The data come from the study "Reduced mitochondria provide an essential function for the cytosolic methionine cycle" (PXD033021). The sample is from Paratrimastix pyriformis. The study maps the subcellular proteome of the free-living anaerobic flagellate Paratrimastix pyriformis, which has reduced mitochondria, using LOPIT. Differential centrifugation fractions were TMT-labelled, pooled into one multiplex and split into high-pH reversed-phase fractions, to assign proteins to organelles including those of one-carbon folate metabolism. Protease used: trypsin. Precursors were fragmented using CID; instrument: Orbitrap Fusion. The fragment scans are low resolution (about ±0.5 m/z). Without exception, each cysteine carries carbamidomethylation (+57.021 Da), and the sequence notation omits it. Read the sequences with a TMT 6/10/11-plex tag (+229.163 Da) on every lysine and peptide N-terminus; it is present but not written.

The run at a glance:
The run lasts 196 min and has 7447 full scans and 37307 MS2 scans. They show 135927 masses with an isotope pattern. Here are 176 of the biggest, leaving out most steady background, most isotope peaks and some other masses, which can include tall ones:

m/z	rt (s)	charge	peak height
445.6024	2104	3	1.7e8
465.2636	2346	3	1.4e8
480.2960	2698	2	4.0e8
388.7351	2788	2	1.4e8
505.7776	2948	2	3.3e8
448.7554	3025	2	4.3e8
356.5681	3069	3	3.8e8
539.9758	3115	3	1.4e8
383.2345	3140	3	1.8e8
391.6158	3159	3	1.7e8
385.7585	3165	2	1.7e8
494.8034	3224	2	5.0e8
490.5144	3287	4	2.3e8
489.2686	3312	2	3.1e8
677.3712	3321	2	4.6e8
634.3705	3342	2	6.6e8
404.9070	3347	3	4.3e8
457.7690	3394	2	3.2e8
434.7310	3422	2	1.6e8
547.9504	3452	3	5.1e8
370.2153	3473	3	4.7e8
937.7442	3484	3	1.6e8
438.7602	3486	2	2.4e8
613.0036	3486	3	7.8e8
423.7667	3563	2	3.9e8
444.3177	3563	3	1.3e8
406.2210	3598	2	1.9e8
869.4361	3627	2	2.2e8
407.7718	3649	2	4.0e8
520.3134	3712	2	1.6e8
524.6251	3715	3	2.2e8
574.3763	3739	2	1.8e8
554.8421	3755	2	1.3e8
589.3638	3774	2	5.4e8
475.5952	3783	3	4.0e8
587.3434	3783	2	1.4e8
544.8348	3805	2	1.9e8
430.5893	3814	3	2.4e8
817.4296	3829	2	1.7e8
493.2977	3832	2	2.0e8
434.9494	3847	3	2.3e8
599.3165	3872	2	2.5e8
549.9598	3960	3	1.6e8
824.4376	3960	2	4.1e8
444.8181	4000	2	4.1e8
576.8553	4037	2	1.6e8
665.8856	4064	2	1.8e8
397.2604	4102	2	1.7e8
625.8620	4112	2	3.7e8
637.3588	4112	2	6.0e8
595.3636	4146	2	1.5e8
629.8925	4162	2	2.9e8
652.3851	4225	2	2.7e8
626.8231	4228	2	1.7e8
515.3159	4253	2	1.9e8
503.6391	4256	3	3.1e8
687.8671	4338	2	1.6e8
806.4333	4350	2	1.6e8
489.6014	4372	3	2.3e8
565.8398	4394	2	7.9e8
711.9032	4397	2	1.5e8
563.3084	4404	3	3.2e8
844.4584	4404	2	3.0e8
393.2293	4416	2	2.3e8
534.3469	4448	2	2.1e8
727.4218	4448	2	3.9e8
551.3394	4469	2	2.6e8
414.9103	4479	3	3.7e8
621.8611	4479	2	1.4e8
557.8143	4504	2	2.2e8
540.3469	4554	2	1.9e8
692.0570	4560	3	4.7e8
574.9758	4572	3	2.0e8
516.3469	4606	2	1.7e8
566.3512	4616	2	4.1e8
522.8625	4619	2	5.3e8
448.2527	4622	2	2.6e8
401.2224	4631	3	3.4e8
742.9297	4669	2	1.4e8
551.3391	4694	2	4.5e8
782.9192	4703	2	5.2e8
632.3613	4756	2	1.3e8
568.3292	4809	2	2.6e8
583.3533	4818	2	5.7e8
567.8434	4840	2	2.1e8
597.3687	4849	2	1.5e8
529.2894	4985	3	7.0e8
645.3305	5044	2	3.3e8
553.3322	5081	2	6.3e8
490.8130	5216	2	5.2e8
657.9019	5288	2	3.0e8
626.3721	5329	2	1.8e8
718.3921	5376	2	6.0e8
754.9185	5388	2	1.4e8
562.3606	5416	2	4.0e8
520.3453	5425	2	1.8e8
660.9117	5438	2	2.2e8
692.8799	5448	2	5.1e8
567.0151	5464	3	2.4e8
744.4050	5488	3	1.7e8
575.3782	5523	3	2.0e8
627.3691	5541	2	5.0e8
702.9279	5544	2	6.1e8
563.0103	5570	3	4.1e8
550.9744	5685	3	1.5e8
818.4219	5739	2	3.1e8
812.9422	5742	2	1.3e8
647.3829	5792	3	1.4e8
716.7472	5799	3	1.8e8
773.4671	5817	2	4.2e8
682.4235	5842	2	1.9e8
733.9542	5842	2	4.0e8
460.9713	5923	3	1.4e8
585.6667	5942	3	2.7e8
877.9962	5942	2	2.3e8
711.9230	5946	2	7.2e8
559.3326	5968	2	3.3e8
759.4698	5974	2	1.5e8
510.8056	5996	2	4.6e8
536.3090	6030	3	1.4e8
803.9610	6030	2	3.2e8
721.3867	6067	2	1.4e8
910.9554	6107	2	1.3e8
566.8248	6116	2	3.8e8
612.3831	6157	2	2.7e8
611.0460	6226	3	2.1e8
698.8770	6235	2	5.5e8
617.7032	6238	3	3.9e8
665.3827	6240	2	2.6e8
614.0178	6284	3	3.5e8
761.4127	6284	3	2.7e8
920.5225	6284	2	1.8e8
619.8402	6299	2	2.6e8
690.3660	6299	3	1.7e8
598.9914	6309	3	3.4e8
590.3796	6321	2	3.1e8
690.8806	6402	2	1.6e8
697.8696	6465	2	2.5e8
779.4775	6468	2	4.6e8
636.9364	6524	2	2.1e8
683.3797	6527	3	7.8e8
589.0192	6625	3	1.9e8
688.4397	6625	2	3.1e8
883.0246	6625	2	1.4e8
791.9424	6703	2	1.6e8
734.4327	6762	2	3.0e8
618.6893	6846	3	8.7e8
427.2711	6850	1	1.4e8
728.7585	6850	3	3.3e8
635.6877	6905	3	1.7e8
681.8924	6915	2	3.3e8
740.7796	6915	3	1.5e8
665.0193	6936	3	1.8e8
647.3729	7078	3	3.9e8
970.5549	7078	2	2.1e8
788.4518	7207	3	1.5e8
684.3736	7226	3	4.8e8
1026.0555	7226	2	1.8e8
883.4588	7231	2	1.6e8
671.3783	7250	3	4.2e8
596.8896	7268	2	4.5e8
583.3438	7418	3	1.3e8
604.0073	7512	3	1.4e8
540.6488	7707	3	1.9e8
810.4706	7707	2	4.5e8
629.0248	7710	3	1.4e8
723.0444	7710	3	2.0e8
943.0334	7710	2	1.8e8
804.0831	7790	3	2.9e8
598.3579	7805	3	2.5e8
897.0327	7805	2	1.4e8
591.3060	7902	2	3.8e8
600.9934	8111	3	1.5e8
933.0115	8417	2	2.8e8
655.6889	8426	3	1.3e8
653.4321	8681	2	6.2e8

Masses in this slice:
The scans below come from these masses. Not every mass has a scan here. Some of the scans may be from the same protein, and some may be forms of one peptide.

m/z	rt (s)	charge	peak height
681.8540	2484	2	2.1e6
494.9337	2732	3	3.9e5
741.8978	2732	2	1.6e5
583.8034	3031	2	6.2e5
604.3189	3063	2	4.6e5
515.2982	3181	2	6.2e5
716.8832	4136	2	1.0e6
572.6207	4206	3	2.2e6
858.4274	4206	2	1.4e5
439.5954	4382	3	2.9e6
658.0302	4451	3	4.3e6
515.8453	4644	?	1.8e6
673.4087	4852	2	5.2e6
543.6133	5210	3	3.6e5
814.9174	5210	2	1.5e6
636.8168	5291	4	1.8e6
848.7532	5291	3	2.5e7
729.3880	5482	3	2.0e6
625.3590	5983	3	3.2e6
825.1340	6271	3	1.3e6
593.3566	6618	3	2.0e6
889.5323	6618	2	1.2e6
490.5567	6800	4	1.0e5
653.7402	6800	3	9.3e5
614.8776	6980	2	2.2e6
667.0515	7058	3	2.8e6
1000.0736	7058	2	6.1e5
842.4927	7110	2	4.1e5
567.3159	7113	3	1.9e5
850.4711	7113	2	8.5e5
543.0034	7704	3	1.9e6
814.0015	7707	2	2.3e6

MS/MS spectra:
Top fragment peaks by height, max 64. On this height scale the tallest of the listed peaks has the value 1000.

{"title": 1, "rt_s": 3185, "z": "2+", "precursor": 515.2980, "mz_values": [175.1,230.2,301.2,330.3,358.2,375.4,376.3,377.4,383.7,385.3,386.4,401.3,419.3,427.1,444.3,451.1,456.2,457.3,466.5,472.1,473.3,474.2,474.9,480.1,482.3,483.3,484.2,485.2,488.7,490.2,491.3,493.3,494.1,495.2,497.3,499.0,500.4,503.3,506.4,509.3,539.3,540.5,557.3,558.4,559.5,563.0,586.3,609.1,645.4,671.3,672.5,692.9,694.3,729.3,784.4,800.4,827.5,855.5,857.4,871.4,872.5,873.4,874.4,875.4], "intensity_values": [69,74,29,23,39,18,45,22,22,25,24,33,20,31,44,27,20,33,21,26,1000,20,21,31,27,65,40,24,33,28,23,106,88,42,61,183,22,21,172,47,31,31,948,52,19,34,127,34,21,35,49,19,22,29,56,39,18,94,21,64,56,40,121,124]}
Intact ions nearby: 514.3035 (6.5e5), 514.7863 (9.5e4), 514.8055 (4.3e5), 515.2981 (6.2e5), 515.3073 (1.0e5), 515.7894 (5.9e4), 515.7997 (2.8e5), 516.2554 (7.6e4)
Match: AGDLPTAR, confident
Source protein: Pre-mRNA-processing factor 6 (PAPYR_10087, A0ABQ8U9I2)
Fragment annotation:
b3	473.3
y5	557.3
precursor-18^2+	506.4
b4	586.3
b7	855.5
y1	175.1
b6	784.4
y4	444.3
b2	358.2
y5-18	539.3
b1	301.2
b3 M+1	474.2

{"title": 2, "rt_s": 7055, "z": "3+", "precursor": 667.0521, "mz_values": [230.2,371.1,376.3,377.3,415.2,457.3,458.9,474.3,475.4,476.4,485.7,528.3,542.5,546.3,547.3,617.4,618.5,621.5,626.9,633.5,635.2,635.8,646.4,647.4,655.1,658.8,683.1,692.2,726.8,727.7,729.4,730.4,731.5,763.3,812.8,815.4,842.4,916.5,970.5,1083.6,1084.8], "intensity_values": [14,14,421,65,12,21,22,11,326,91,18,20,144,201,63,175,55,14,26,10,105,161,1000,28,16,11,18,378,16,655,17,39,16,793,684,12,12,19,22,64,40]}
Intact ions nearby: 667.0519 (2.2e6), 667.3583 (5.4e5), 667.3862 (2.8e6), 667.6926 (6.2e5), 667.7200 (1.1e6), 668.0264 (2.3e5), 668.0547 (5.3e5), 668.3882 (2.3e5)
Match: ANPNSEQIWLAAVK, confident
Source protein: Pre-mRNA-processing factor 6 (PAPYR_10087, A0ABQ8U9I2)
Fragment annotation:
b12^2+	763.3
b13^2+	812.8
b11^2+	727.7
y1	376.3
b10^2+	692.2
y2	475.4
y3	546.3
y4	617.4
b8^2+	542.5
y9-18^2+ or b9^2+	635.2
y2 M+1	476.4
y1 M+1	377.3
b8	1083.6
y3 M+1	547.3
y4 M+1	618.5
b8 M+1	1084.8
y5	730.4
b7	970.5
y6^2+	458.9
y2-18	457.3
y5 M+1	731.5

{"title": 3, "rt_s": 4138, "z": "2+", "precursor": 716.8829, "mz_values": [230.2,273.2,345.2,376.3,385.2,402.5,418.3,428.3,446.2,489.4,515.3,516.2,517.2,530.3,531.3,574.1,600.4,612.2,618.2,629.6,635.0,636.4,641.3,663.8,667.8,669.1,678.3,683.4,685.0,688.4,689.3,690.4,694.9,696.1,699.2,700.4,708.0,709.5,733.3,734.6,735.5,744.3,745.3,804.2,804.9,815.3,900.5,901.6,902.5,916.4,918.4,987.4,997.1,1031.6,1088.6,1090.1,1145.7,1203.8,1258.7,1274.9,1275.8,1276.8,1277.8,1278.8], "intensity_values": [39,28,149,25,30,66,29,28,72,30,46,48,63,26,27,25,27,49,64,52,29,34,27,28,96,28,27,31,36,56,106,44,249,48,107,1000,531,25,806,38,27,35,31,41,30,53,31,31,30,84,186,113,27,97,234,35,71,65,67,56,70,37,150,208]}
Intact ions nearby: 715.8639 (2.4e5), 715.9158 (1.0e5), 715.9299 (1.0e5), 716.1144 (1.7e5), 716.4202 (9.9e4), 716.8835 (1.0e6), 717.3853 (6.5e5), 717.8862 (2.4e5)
Match: DTATDANLNLR, confident
Source protein: Heatr6 protein (PAPYR_3026, A0ABQ8UNM1)
Fragment annotation:
y6	700.4
b5	733.3
precursor-18^2+	708.0
y10	1088.6
b7	918.4
b1	345.2
y9	987.4
b8	1031.6
y8	916.4
b2	446.2
b9	1145.7
b10	1258.7
b4	618.2
b3	517.2
y4	515.3
y6-17	683.4
b7-18	900.5
a3	489.4
y3-17	385.2
a2	418.3
b2-18	428.3
b4-18	600.4

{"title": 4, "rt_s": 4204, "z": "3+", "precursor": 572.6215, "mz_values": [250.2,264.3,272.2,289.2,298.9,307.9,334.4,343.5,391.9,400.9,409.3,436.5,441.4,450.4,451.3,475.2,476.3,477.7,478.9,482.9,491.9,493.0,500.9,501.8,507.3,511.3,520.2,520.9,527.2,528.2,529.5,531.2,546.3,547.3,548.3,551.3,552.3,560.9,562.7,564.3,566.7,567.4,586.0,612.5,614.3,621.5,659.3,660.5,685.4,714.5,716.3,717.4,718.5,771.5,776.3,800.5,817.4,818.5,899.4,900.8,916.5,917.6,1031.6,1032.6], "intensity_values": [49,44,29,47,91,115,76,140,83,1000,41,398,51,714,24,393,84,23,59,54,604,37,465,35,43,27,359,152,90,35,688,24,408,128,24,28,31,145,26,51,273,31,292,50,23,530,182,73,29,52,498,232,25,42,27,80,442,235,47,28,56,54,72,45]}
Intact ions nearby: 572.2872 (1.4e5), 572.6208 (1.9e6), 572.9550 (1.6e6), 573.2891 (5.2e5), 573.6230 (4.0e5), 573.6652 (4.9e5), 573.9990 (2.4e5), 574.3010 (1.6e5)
Match: CHSADVTGLAWNR, confident
Source protein: Sec16 Sec23-binding domain-containing protein (PAPYR_5208, A0ABQ8ULS4)
Fragment annotation:
b5^2+	400.9
b6^2+	450.4
b8^2+	529.5
b7-18^2+	491.9
b10^2+	621.5
y6	716.3
b7^2+	500.9
y7	817.4
y4	546.3
y3	475.2
b8-18^2+	520.2
b9^2+	586.0
precursor-18^3+	566.7
y7 M+1	818.5
y6 M+1	717.4
y5	659.3
b4^2+	343.5
y4 M+1	547.3
b3^2+	307.9
b2	527.2
y3 M+1	476.3
y9	1031.6
y8	916.5
b11^2+	714.5
b6	899.4
y2	289.2
y9 M+1	1032.6
b12^2+	771.5
y7^2+	409.3
b4	685.4
b3	614.3

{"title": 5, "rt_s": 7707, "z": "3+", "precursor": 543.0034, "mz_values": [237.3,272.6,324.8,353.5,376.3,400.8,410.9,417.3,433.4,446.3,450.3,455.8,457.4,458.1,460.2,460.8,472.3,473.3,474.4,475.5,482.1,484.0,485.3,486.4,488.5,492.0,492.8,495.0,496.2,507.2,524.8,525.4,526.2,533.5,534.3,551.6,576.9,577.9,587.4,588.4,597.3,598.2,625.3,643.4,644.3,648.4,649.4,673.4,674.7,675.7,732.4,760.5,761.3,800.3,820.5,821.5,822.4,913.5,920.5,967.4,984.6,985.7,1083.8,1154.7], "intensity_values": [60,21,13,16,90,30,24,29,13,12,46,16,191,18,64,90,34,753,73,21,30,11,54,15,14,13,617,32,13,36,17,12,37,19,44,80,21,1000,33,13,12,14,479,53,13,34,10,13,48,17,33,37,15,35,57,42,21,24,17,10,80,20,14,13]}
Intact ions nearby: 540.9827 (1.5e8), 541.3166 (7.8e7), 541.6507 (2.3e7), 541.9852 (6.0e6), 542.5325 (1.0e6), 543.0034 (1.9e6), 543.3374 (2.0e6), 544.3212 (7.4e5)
Match: LWAEAIAVAPK, confident
Source protein: Pre-mRNA-processing factor 6 (PAPYR_10087, A0ABQ8U9I2)
Fragment annotation:
b9^2+	577.9
y2	473.3
b7^2+	492.8
y4-18	625.3
b6^2+	457.4
y1	376.3
b7	984.6
y2 M+1	474.4
y2^2+	237.3
y4	643.4
b5	800.3
b5^2+	400.8
b6	913.5
b7 M+1	985.7
y4 M+1	644.3

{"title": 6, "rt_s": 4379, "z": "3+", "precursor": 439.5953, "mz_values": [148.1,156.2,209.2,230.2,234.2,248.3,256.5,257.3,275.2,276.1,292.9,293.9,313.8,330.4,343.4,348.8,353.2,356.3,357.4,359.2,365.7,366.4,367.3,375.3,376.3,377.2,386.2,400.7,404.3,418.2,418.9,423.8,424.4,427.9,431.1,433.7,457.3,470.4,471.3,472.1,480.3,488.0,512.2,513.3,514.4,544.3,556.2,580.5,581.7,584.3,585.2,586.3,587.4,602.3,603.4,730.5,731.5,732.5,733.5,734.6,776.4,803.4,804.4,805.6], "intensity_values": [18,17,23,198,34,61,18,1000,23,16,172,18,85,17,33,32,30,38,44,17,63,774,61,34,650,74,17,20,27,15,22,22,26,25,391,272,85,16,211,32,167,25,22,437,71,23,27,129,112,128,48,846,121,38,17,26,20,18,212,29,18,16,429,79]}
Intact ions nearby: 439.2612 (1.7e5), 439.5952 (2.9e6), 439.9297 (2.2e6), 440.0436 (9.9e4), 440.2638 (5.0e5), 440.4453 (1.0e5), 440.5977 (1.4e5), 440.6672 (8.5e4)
Match: LQDFAHK, confident
Source protein: Sec16 Sec23-binding domain-containing protein (PAPYR_5208, A0ABQ8ULS4)
Fragment annotation:
y2^2+	257.3
b3	586.3
y4^2+	366.4
y1	376.3
y2	513.3
b5	804.4
precursor-18^3+	433.7
b4	733.5
b2 or b6^2+	471.3
y3^2+	292.9
y3	584.3
b3 M+1	587.4
b5 M+1	805.6
y1 M+1	377.2
y2 M+1	514.4
y3 M+1	585.2
b1	343.4
b4 M+1	734.6
y6^2+	488.0
y5^2+	423.8

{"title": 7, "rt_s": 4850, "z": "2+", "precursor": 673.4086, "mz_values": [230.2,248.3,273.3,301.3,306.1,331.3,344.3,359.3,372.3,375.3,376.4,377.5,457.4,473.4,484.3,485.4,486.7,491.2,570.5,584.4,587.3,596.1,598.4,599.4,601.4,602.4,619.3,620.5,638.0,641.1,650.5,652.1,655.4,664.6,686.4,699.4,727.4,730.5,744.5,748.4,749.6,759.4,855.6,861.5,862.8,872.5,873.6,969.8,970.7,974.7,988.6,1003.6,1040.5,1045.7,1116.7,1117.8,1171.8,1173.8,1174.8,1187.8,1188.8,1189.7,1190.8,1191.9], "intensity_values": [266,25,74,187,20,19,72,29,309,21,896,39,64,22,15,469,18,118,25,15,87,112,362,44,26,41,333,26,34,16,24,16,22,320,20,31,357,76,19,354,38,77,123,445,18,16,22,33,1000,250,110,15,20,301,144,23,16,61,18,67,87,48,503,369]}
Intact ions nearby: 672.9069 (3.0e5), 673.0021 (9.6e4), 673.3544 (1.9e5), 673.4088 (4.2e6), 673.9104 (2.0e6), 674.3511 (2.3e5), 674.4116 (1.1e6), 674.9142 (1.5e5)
Match: AALLEQDK, confident
Source protein: Pre-mRNA-processing factor 6 (PAPYR_10087, A0ABQ8U9I2)
Fragment annotation:
b7	970.7
y1	376.4
b3	485.4
y5	861.5
b4	598.4
b5	727.4
y4	748.4
y3	619.3
precursor-18^2+	664.6
b2	372.3
y7	1045.7
y6	974.7
b1	301.3
b6	855.6
y2	491.2
y4-18	730.5
a1	273.3
a2	344.3
a3	457.4
b4 M+1	599.4
y3-17	602.4
y1 M+1	377.5
a5	699.4
y1-17	359.3
y3-18	601.4
a4	570.5
y2-18	473.4

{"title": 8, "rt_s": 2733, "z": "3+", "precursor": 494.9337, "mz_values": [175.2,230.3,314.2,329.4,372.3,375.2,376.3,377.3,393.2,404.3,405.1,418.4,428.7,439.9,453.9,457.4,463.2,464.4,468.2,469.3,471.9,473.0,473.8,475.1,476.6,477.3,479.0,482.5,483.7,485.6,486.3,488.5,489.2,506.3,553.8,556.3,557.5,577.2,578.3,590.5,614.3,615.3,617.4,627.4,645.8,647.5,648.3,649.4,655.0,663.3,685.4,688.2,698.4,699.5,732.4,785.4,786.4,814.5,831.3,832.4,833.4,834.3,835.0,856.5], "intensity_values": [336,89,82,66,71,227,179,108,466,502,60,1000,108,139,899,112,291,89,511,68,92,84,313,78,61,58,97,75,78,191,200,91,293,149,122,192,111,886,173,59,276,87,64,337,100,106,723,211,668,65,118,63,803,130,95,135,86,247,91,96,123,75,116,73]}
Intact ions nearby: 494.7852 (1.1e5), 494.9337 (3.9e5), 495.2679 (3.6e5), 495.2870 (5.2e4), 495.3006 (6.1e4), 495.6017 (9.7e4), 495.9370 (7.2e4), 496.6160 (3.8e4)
Match: VQVAAHAAESDR, confident
Source protein: Lebercilin domain-containing protein (PAPYR_10270, A0ABQ8UAK1)
Fragment annotation:
b6^2+	418.4
b7^2+	453.9
y5	577.2
b5	698.4
y6	648.3
b11^2+	655.0
y7^2+	393.2
b4	627.4
y1	175.2
y6 M+1	649.4
b3	556.3
y5 M+1	578.3
y4	506.3
y7	785.4
b5 M+1	699.5
b9^2+	553.8
b2	457.4
y8^2+	428.7
b11-18^2+	645.8
y7 M+1	786.4
y8	856.5
b1	329.4

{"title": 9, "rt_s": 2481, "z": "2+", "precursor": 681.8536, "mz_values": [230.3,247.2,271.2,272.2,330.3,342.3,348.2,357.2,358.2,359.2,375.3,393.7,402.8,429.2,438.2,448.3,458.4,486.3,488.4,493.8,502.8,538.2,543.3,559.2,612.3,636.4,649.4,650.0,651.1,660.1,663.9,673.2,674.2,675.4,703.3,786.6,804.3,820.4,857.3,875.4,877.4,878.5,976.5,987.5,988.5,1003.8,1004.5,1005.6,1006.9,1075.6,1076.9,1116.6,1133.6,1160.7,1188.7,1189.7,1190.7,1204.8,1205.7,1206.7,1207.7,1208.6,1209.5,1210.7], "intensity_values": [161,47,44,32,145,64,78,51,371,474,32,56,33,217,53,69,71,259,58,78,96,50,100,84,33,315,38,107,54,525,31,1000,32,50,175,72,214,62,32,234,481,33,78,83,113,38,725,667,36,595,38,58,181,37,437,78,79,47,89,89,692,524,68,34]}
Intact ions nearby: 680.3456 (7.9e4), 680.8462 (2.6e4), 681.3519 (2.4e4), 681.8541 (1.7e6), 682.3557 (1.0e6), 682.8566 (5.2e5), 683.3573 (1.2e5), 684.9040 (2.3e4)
Match: QQGCTAEAIR, confident
Source protein: Pre-mRNA-processing factor 6 (PAPYR_10087, A0ABQ8U9I2)
Fragment annotation:
precursor-18^2+	673.2
b7	1004.5
b8	1075.6
y8	877.4
y3	359.2
b9	1188.7
b1	358.2
b2	486.3
b6	875.4
b5	804.3
b4	703.3
a1	330.3
y9-17	988.5
b3	543.3
y5	559.2
b7-17 or y9-18	987.5
b9 M+1	1189.7
a7	976.5
a2	458.4
y3-17	342.3
y7	820.4
y4	488.4
a4	675.4
y8 M+1	878.5

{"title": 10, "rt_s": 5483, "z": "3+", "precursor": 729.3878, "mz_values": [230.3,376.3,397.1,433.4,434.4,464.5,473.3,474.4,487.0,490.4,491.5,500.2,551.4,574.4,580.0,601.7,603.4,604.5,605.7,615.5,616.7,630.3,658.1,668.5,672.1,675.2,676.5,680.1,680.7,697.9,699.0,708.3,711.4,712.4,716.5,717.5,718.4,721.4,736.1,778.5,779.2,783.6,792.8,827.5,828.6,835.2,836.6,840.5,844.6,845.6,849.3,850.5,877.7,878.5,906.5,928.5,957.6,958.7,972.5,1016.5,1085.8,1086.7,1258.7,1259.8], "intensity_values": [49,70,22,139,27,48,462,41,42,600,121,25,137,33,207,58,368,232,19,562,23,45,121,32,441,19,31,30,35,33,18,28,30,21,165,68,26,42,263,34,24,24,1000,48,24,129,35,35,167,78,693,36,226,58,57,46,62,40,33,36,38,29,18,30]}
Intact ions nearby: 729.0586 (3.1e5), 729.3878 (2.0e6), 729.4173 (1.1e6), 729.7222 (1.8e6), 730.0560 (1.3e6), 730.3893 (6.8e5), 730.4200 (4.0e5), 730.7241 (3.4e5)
Match: CVDACHEGAIQLIGGK, confident
Source protein: 4Fe-4S ferredoxin (PAPYR_5507, A0ABQ8UHM7)
Fragment annotation:
b12^2+	792.8
b13^2+ or y14^2+	849.3
y3	490.4
b9^2+	615.5
y3-17	473.3
b10^2+	672.1
y4	603.4
b11^2+	736.1
b14^2+	877.7
b8^2+	580.0
y6	844.6
y5	716.5
y2	433.4
b7^2+	551.4
b5	835.2
y3 M+1	491.5
y6 M+1	845.6
y1	376.3
y5 M+1	717.5
y7	957.6
y6-17	827.5
y3-17 M+1	474.4
y7 M+1	958.7
y9	1085.8
b6	972.5
y11^2+	676.5
y9 M+1	1086.7
y2 M+1	434.4
y6-17 M+1	828.6

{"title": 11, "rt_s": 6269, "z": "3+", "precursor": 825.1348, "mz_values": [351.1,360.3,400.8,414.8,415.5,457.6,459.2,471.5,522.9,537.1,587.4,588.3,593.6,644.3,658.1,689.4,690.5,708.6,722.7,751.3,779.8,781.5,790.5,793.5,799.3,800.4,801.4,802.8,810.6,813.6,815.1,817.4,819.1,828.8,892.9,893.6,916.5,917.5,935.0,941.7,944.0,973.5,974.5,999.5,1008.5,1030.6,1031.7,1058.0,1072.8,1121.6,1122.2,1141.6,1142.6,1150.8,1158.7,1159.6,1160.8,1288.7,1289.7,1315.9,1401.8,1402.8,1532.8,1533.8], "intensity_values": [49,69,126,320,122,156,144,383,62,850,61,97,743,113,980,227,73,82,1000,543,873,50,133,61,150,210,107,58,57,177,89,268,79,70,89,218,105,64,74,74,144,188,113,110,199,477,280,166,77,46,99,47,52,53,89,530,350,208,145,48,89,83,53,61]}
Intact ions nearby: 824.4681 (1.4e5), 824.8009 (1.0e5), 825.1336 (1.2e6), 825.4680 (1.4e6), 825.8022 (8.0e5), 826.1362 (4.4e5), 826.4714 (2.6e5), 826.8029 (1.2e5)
Match: GLW[Trp->Kynurenin]ARAALLEQDKGTPER, doubtful
Source protein: Pre-mRNA-processing factor 6 (PAPYR_10087, A0ABQ8U9I2), if the peptide is right
Fragment annotation:
b10^2+	658.1
b12^2+	779.8
b8^2+	537.1
b9^2+	593.6
y8	1159.6
y8 M+1	1160.8
b5	817.4
b5-17	800.4
y9	1288.7
y9 M+1	1289.7
b5-17 M+1	801.4
y6	916.5
y10	1401.8
y10 M+1	1402.8
b8	1072.8
b7-18	941.7
y6 M+1	917.5
y12^2+	793.5
y8-17	1142.6

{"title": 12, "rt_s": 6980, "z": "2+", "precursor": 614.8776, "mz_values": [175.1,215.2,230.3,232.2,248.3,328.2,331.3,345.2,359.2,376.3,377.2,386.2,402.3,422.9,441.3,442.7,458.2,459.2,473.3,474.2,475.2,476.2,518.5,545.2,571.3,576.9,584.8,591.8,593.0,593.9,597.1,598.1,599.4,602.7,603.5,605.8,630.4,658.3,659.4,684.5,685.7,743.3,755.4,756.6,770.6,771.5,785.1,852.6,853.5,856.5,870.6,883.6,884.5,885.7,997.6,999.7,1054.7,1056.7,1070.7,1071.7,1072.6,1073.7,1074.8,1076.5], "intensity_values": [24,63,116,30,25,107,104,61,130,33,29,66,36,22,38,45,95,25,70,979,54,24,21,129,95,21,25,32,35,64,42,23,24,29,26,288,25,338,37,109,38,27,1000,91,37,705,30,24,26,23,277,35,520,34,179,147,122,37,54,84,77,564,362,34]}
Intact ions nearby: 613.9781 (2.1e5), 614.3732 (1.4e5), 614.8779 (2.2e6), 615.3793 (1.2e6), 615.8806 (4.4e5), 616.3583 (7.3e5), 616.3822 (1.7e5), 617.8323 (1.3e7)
Match: EDALILLGR, confident
Source protein: Pre-mRNA-processing factor 6 (PAPYR_10087, A0ABQ8U9I2)
Fragment annotation:
y7	755.4
b2	474.2
b5	771.5
b6	884.5
b4	658.3
precursor-18^2+	605.8
y8	870.6
b7	997.6
b1	359.2
b3	545.2
b8	1054.7
y6	684.5
y3-17	328.2
a1	331.3
y5	571.3
y4	458.2
y7 M+1	756.6
y2-17	215.2
y3	345.2
b2 M+1	475.2
y4-17	441.3
y6 M+1	685.7
b4 M+1	659.4
b6 M+1	885.7
y2	232.2
y8-17	853.5
a4	630.4
y4 M+1	459.2
y8-18	852.6
y1	175.1
a6	856.5

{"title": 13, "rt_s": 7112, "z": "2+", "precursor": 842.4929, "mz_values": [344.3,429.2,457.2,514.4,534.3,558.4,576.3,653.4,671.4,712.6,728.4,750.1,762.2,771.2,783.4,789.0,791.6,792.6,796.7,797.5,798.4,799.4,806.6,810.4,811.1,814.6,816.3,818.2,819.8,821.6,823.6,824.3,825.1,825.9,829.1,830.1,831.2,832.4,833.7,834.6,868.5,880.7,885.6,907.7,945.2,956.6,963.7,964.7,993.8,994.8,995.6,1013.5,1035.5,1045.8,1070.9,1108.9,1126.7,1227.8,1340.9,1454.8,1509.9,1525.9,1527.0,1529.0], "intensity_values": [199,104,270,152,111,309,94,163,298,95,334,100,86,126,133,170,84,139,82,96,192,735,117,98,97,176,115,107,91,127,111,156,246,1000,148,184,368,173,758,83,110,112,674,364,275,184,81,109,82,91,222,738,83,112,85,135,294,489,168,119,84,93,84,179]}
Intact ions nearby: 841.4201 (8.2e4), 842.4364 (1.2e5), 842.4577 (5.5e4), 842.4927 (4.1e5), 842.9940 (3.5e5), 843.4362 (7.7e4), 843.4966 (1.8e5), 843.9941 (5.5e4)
Match: NLTLGAPVIQCLR, confident
Source protein: Ribulose-phosphate 3-epimerase (PAPYR_4187, A0ABQ8UKQ2)
Fragment annotation:
precursor-18^2+	833.7
y9	1013.5
b6	799.4
y7	885.6
y11	1227.8
b5	728.4
b3	558.4
b4 or y5-18	671.4
y10	1126.7
b2	457.2
b8	995.6
b1	344.3
y8	956.6
y12	1340.9
b4-18	653.4
y7-17 or a7	868.5
a2	429.2
y4	576.3
b12	1509.9

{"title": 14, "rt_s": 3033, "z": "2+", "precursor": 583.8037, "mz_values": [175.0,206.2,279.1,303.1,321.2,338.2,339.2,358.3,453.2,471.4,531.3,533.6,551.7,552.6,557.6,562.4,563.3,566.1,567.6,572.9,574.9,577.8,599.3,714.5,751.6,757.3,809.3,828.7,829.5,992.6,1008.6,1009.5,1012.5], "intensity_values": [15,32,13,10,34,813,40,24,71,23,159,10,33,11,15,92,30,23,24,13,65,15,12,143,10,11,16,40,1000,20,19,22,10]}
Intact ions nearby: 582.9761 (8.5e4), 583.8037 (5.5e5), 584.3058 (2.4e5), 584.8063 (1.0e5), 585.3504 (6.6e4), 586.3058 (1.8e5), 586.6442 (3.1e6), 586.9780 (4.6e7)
Match: QIQDDYR, confident
Source protein: Integral membrane protein (PAPYR_6334, A0ABQ8UFL1)
Fragment annotation:
b5	829.5
y2	338.2
b4	714.5
precursor-18^2+	574.9
y2-17	321.2
b1	358.3
b2	471.4

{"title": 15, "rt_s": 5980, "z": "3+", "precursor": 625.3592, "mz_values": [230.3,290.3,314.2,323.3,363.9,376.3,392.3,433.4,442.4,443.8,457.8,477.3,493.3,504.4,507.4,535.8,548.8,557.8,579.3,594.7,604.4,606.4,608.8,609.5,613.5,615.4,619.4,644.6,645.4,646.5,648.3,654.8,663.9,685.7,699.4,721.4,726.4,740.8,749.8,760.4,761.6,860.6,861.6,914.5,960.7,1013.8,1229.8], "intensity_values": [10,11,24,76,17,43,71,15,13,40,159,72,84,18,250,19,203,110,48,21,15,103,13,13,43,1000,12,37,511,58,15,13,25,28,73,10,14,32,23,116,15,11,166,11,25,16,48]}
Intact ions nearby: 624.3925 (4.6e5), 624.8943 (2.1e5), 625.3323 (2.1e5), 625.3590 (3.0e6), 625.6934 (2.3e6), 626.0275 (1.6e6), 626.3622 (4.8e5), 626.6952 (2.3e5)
Match: LVHFGMVTDPATK, confident
Source protein: Sec16 Sec23-binding domain-containing protein (PAPYR_5208, A0ABQ8ULS4)
Fragment annotation:
b9^2+	615.4
y4	645.4
b7^2+	507.4
b8-18^2+	548.8
y6	861.6
b6^2+	457.8
y5	760.4
b8^2+	557.8
b9-18^2+	606.4
y4^2+	323.3
b11^2+	699.4
y2	477.3
b5^2+	392.3
y4 M+1	646.5
b9	1229.8
b3	579.3
y1	376.3
b10^2+	663.9
y7	960.7
b12^2+	749.8
y5 M+1	761.6

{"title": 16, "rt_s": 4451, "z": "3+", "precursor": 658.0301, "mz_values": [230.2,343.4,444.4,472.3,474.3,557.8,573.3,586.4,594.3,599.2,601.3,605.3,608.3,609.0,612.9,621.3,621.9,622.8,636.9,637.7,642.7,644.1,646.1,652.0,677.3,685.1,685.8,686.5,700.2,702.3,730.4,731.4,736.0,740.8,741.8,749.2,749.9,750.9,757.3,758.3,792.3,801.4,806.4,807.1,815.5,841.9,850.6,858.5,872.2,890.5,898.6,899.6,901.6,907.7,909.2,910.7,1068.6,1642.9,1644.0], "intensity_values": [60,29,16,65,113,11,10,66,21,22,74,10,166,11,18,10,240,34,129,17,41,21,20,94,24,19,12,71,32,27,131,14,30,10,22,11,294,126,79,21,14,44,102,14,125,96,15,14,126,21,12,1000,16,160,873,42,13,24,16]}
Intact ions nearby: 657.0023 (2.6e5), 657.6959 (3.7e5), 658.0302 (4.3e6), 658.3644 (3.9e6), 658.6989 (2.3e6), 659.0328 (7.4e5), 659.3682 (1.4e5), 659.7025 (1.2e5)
Match: LEEEAGKGPELADR, confident
Source protein: Pre-mRNA-processing factor 6 (PAPYR_10087, A0ABQ8U9I2)
Fragment annotation:
b13^2+	899.6
b10^2+	749.9
y10^2+	621.9
b7^2+	608.3
b4	730.4
b8^2+	636.9
y13^2+	815.5
y4	474.3
b11^2+ or y13-18^2+	806.4
b12^2+	841.9
precursor-18^3+	652.0
y7	757.3
b3	601.3
y11^2+	686.5
y9^2+	586.4
b2	472.3
b5	801.4
y6	700.2
b1	343.4
a4	702.3
y12-18^2+	741.8
b13-18^2+	890.5
y7 M+1	758.3
b4 M+1	731.4

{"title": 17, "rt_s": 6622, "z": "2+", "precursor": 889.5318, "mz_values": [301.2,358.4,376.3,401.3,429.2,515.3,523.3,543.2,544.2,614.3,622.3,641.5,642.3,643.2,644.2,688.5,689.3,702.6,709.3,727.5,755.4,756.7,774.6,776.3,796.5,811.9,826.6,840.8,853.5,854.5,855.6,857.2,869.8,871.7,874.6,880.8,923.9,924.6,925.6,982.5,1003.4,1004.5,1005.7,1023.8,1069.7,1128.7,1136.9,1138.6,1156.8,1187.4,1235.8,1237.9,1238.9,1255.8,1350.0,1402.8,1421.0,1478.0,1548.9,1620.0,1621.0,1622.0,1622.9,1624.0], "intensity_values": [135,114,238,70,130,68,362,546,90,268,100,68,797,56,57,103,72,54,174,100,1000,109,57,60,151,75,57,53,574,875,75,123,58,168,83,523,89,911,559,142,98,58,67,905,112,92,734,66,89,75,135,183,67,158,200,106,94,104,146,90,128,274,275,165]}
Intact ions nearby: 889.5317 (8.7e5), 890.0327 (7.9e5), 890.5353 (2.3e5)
Match: AGANVIVAGSSVFK, confident
Source protein: Ribulose-phosphate 3-epimerase (PAPYR_4187, A0ABQ8UKQ2)
Fragment annotation:
b6	755.4
y7	924.6
y8	1023.8
b7	854.5
b5	642.3
y9	1136.9
y6	853.5
b4	543.2
precursor-18^2+	880.8
y2	523.3
a5	614.3
y1	376.3
y11	1350.0
b12-18	1237.9
y4	709.3
b12	1255.8
y5	796.5
b9	982.5
b1	301.2
y10	1235.8
b3	429.2
b2 or y1-18	358.4
b10	1069.7
b13	1402.8
y13	1478.0
y3	622.3
a6	727.5
y12	1421.0
a11	1128.7
b4 M+1	544.2
b11	1156.8
b7 M+1	855.6
a3	401.3
a4	515.3
y8-18	1005.7
b12-18 M+1	1238.9
b11-18	1138.6
a7	826.6
b5 M+1	643.2

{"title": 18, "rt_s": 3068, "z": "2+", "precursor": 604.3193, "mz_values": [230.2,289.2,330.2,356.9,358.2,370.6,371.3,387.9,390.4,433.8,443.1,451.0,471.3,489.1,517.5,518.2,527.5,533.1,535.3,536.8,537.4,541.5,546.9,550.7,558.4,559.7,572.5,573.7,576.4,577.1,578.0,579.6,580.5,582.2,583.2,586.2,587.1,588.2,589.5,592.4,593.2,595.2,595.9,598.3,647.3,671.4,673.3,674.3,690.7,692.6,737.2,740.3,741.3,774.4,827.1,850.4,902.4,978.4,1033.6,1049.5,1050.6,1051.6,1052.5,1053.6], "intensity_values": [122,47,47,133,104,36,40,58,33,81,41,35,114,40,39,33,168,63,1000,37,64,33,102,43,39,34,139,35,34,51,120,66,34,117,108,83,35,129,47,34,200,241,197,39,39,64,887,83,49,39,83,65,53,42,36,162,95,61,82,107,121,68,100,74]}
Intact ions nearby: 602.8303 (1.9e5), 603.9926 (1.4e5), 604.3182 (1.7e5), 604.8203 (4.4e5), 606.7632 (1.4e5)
Match: QLSDTQMR, confident
Source protein: Katanin p60 ATPase-containing subunit A1 (KATNA1, A0ABQ8UK73)
Fragment annotation:
y4	535.3
b4	673.3
precursor-18^2+	595.2
y7	850.4
b2	471.3
b1	358.2
b6	902.4
b4 M+1	674.3
y6	737.2
b7	1033.6
y2-17	289.2
a1	330.2
b5	774.4
b3	558.4
y4-17	518.2

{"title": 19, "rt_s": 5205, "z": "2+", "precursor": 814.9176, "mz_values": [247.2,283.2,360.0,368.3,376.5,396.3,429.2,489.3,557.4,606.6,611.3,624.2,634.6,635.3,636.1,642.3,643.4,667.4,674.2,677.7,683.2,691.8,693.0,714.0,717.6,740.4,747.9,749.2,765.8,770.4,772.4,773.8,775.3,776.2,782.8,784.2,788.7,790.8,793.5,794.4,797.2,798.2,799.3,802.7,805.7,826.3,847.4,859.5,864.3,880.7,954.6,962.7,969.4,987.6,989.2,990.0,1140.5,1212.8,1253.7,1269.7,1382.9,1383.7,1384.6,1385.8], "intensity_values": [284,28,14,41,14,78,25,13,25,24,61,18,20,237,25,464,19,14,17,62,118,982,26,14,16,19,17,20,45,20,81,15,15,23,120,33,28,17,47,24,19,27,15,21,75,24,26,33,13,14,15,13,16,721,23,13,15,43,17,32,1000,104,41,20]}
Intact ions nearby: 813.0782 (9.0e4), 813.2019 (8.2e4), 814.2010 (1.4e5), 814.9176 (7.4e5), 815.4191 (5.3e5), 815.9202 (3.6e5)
Match: AQQSQSQPQGLPM, confident
Source protein: 4Fe-4S ferredoxin (PAPYR_5507, A0ABQ8UHM7)
Fragment annotation:
b11	1382.9
b7	987.6
y6	642.3
y2	247.2
b11 M+1	1383.7
b5	772.4
b9	1212.8
b6	859.5
b10	1269.7
b2	429.2
b3	557.4
y6 M+1	643.4

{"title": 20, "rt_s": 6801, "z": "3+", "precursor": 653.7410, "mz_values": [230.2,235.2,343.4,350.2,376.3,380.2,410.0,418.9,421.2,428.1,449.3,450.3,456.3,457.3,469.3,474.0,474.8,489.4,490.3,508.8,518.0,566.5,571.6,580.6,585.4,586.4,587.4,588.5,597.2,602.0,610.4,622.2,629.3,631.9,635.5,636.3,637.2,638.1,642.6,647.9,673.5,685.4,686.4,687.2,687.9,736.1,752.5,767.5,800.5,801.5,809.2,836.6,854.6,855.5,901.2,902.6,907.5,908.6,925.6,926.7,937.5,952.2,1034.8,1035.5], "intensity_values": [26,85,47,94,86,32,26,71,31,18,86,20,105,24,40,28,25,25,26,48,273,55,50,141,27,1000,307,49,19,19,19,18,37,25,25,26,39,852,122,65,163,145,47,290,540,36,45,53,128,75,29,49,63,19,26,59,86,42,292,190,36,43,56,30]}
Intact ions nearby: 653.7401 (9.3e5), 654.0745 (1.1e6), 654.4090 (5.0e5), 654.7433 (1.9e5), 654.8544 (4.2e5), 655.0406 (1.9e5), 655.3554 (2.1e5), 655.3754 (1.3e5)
Match: ILPTLSAPHDVPLK, confident
Source protein: Sec16 Sec23-binding domain-containing protein (PAPYR_5208, A0ABQ8ULS4)
Fragment annotation:
y3	586.4
b10^2+	638.1
b11^2+	687.9
y3 M+1	587.4
b7	925.6
y7^2+	518.0
b7 M+1	926.7
y4	685.4
b9^2+	580.6
y5	800.5
b2	456.3
y1	376.3
b7-18	907.5
y5 M+1	801.5
b6	854.6
b5	767.5
b6-18	836.6
y4 M+1	686.4
y12^2+	752.5
b7-18 M+1	908.6
b12^2+	736.1
y6	937.5
y13^2+	809.2
y2	489.4
b2 M+1	457.3
b6 M+1	855.5

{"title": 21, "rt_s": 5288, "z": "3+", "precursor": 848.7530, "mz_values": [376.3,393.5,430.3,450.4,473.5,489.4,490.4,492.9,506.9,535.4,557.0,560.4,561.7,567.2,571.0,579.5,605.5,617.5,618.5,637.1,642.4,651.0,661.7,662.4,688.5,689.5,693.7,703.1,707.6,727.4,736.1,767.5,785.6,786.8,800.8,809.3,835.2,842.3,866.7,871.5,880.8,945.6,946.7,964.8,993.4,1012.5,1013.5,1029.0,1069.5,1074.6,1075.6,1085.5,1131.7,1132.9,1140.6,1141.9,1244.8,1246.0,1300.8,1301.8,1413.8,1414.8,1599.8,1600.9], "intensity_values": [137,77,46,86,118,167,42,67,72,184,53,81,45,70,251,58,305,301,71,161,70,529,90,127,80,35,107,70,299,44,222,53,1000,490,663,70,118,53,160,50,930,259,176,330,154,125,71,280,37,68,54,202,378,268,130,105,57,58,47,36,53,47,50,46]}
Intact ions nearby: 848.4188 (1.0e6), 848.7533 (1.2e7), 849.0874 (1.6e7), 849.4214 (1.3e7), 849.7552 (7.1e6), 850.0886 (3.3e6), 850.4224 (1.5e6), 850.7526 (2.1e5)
Match: AEHCDGLGACIGECPAGALK, confident
Source protein: 4Fe-4S ferredoxin (PAPYR_5507, A0ABQ8UHM7)
Fragment annotation:
y6	785.6
b14^2+	880.8
b13^2+	800.8
b10^2+	651.0
y9	1131.7
b16^2+	964.8
y4	617.5
b11^2+	707.6
y9 M+1	1132.9
y7	945.6
b9^2+	571.0
b12^2+	736.1
b8^2+	535.4
y7 M+1	946.7
y2	489.4
y1	376.3
b9	1140.6
b7	1012.5
y7^2+	473.5
b6^2+	450.4
y3	560.4
y5	688.5
y6^2+	393.5
b7^2+	506.9
y4 M+1	618.5
b7 M+1	1013.5
y11^2+	703.1
b3	567.2
y8	1074.6
y10	1244.8
y8 M+1	1075.6
b11	1413.8
b5	842.3
b13	1599.8
b11 M+1	1414.8
b10	1300.8
b2	430.3
b13 M+1	1600.9
b4	727.4
y2 M+1	490.4
b8	1069.5
b10 M+1	1301.8
y5 M+1	689.5

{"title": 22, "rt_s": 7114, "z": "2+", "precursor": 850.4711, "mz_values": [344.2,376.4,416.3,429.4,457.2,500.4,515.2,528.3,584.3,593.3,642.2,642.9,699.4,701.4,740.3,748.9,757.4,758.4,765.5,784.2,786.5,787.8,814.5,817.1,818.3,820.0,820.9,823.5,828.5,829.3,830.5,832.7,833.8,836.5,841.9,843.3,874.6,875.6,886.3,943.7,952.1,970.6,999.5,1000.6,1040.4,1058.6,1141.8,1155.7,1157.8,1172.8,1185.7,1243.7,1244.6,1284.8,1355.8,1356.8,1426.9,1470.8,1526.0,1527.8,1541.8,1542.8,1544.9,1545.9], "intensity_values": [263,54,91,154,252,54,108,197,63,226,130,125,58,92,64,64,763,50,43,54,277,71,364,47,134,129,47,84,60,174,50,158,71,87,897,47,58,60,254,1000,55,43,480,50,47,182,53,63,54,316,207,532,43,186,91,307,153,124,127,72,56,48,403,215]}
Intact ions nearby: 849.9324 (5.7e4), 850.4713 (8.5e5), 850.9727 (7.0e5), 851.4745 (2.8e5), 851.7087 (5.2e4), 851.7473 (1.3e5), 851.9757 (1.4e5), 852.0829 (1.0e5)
Match: NLANDELWVAAVR, confident
Source protein: Pre-mRNA-processing factor 6 (PAPYR_10087, A0ABQ8U9I2)
Fragment annotation:
y8	943.7
precursor-18^2+	841.9
b5	757.4
y11	1243.7
b7	999.5
y7	814.5
y10	1172.8
y12	1356.8
b1	344.2
b6	886.3
b2	457.2
b8	1185.7
b3	528.3
b9	1284.8
y9	1058.6
a2	429.4
b11	1426.9
b4	642.2
b12	1526.0
y5	515.2
y6	701.4
y4	416.3
b10	1355.8
b5-17	740.3
y10-17	1155.7
a3	500.4
b7 M+1	1000.6
b5 M+1	758.4
y11 M+1	1244.6

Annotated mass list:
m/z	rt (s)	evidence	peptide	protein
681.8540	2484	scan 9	QQGCTAEAIR	Pre-mRNA-processing factor 6 (A0ABQ8U9I2)
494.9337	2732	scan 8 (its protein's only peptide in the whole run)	VQVAAHAAESDR	Lebercilin domain-containing protein (A0ABQ8UAK1) (rests on one peptide)
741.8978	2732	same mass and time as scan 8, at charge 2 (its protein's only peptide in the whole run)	VQVAAHAAESDR	Lebercilin domain-containing protein (A0ABQ8UAK1) (rests on one peptide)
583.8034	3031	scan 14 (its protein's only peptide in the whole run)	QIQDDYR	Integral membrane protein (A0ABQ8UFL1) (rests on one peptide)
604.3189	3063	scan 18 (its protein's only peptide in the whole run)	QLSDTQMR	KATNA1 (rests on one peptide)
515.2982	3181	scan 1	AGDLPTAR	Pre-mRNA-processing factor 6 (A0ABQ8U9I2)
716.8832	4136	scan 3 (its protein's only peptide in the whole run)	DTATDANLNLR	Heatr6 protein (A0ABQ8UNM1) (rests on one peptide)
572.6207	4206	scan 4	CHSADVTGLAWNR	Sec16 Sec23-binding domain-containing protein (A0ABQ8ULS4)
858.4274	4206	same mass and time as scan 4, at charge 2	CHSADVTGLAWNR	Sec16 Sec23-binding domain-containing protein (A0ABQ8ULS4)
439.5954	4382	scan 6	LQDFAHK	Sec16 Sec23-binding domain-containing protein (A0ABQ8ULS4)
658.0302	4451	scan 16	LEEEAGKGPELADR	Pre-mRNA-processing factor 6 (A0ABQ8U9I2)
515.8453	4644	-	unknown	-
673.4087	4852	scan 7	AALLEQDK	Pre-mRNA-processing factor 6 (A0ABQ8U9I2)
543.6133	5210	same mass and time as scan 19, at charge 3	AQQSQSQPQGLPM	4Fe-4S ferredoxin (A0ABQ8UHM7)
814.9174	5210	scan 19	AQQSQSQPQGLPM	4Fe-4S ferredoxin (A0ABQ8UHM7)
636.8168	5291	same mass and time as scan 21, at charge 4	AEHCDGLGACIGECPAGALK	4Fe-4S ferredoxin (A0ABQ8UHM7)
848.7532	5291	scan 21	AEHCDGLGACIGECPAGALK	4Fe-4S ferredoxin (A0ABQ8UHM7)
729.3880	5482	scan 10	CVDACHEGAIQLIGGK	4Fe-4S ferredoxin (A0ABQ8UHM7)
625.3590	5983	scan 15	LVHFGMVTDPATK	Sec16 Sec23-binding domain-containing protein (A0ABQ8ULS4)
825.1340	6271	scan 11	GLW[Trp->Kynurenin]ARAALLEQDKGTPER (only a guess)	Pre-mRNA-processing factor 6 (A0ABQ8U9I2), if the peptide is right
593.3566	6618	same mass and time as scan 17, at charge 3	AGANVIVAGSSVFK	Ribulose-phosphate 3-epimerase (A0ABQ8UKQ2)
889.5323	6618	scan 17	AGANVIVAGSSVFK	Ribulose-phosphate 3-epimerase (A0ABQ8UKQ2)
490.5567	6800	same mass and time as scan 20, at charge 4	ILPTLSAPHDVPLK	Sec16 Sec23-binding domain-containing protein (A0ABQ8ULS4)
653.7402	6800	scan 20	ILPTLSAPHDVPLK	Sec16 Sec23-binding domain-containing protein (A0ABQ8ULS4)
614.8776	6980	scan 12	EDALILLGR	Pre-mRNA-processing factor 6 (A0ABQ8U9I2)
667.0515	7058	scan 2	ANPNSEQIWLAAVK	Pre-mRNA-processing factor 6 (A0ABQ8U9I2)
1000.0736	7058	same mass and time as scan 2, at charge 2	ANPNSEQIWLAAVK	Pre-mRNA-processing factor 6 (A0ABQ8U9I2)
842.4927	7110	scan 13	NLTLGAPVIQCLR	Ribulose-phosphate 3-epimerase (A0ABQ8UKQ2)
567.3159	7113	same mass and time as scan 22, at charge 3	NLANDELWVAAVR	Pre-mRNA-processing factor 6 (A0ABQ8U9I2)
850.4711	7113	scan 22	NLANDELWVAAVR	Pre-mRNA-processing factor 6 (A0ABQ8U9I2)
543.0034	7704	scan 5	LWAEAIAVAPK	Pre-mRNA-processing factor 6 (A0ABQ8U9I2)
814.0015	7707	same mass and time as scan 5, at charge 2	LWAEAIAVAPK	Pre-mRNA-processing factor 6 (A0ABQ8U9I2)

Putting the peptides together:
- Scans 1, 2, 5, 7, 9, 12, 16 and 22: 8 peptides of Pre-mRNA-processing factor 6 (PAPYR_10087, A0ABQ8U9I2). These scans cover residues 46-54, 102-115, 252-259, 293-300, 309-322, 359-368, 447-459 and 487-497 of its 527 residues. Scan 11 may belong here too.
- Scans 4, 6, 15 and 20: 4 peptides of Sec16 Sec23-binding domain-containing protein (PAPYR_5208, A0ABQ8ULS4). These scans cover residues 164-176, 376-388, 835-848 and 1051-1057 of its 1128 residues.
- Scans 10, 19 and 21: 3 peptides of 4Fe-4S ferredoxin (PAPYR_5507, A0ABQ8UHM7). These scans cover residues 122-137, 143-162 and 574-586 of its 599 residues.
- Scans 13 and 17: 2 peptides of Ribulose-phosphate 3-epimerase (PAPYR_4187, A0ABQ8UKQ2). These scans cover residues 47-59 and 196-209 of its 253 residues.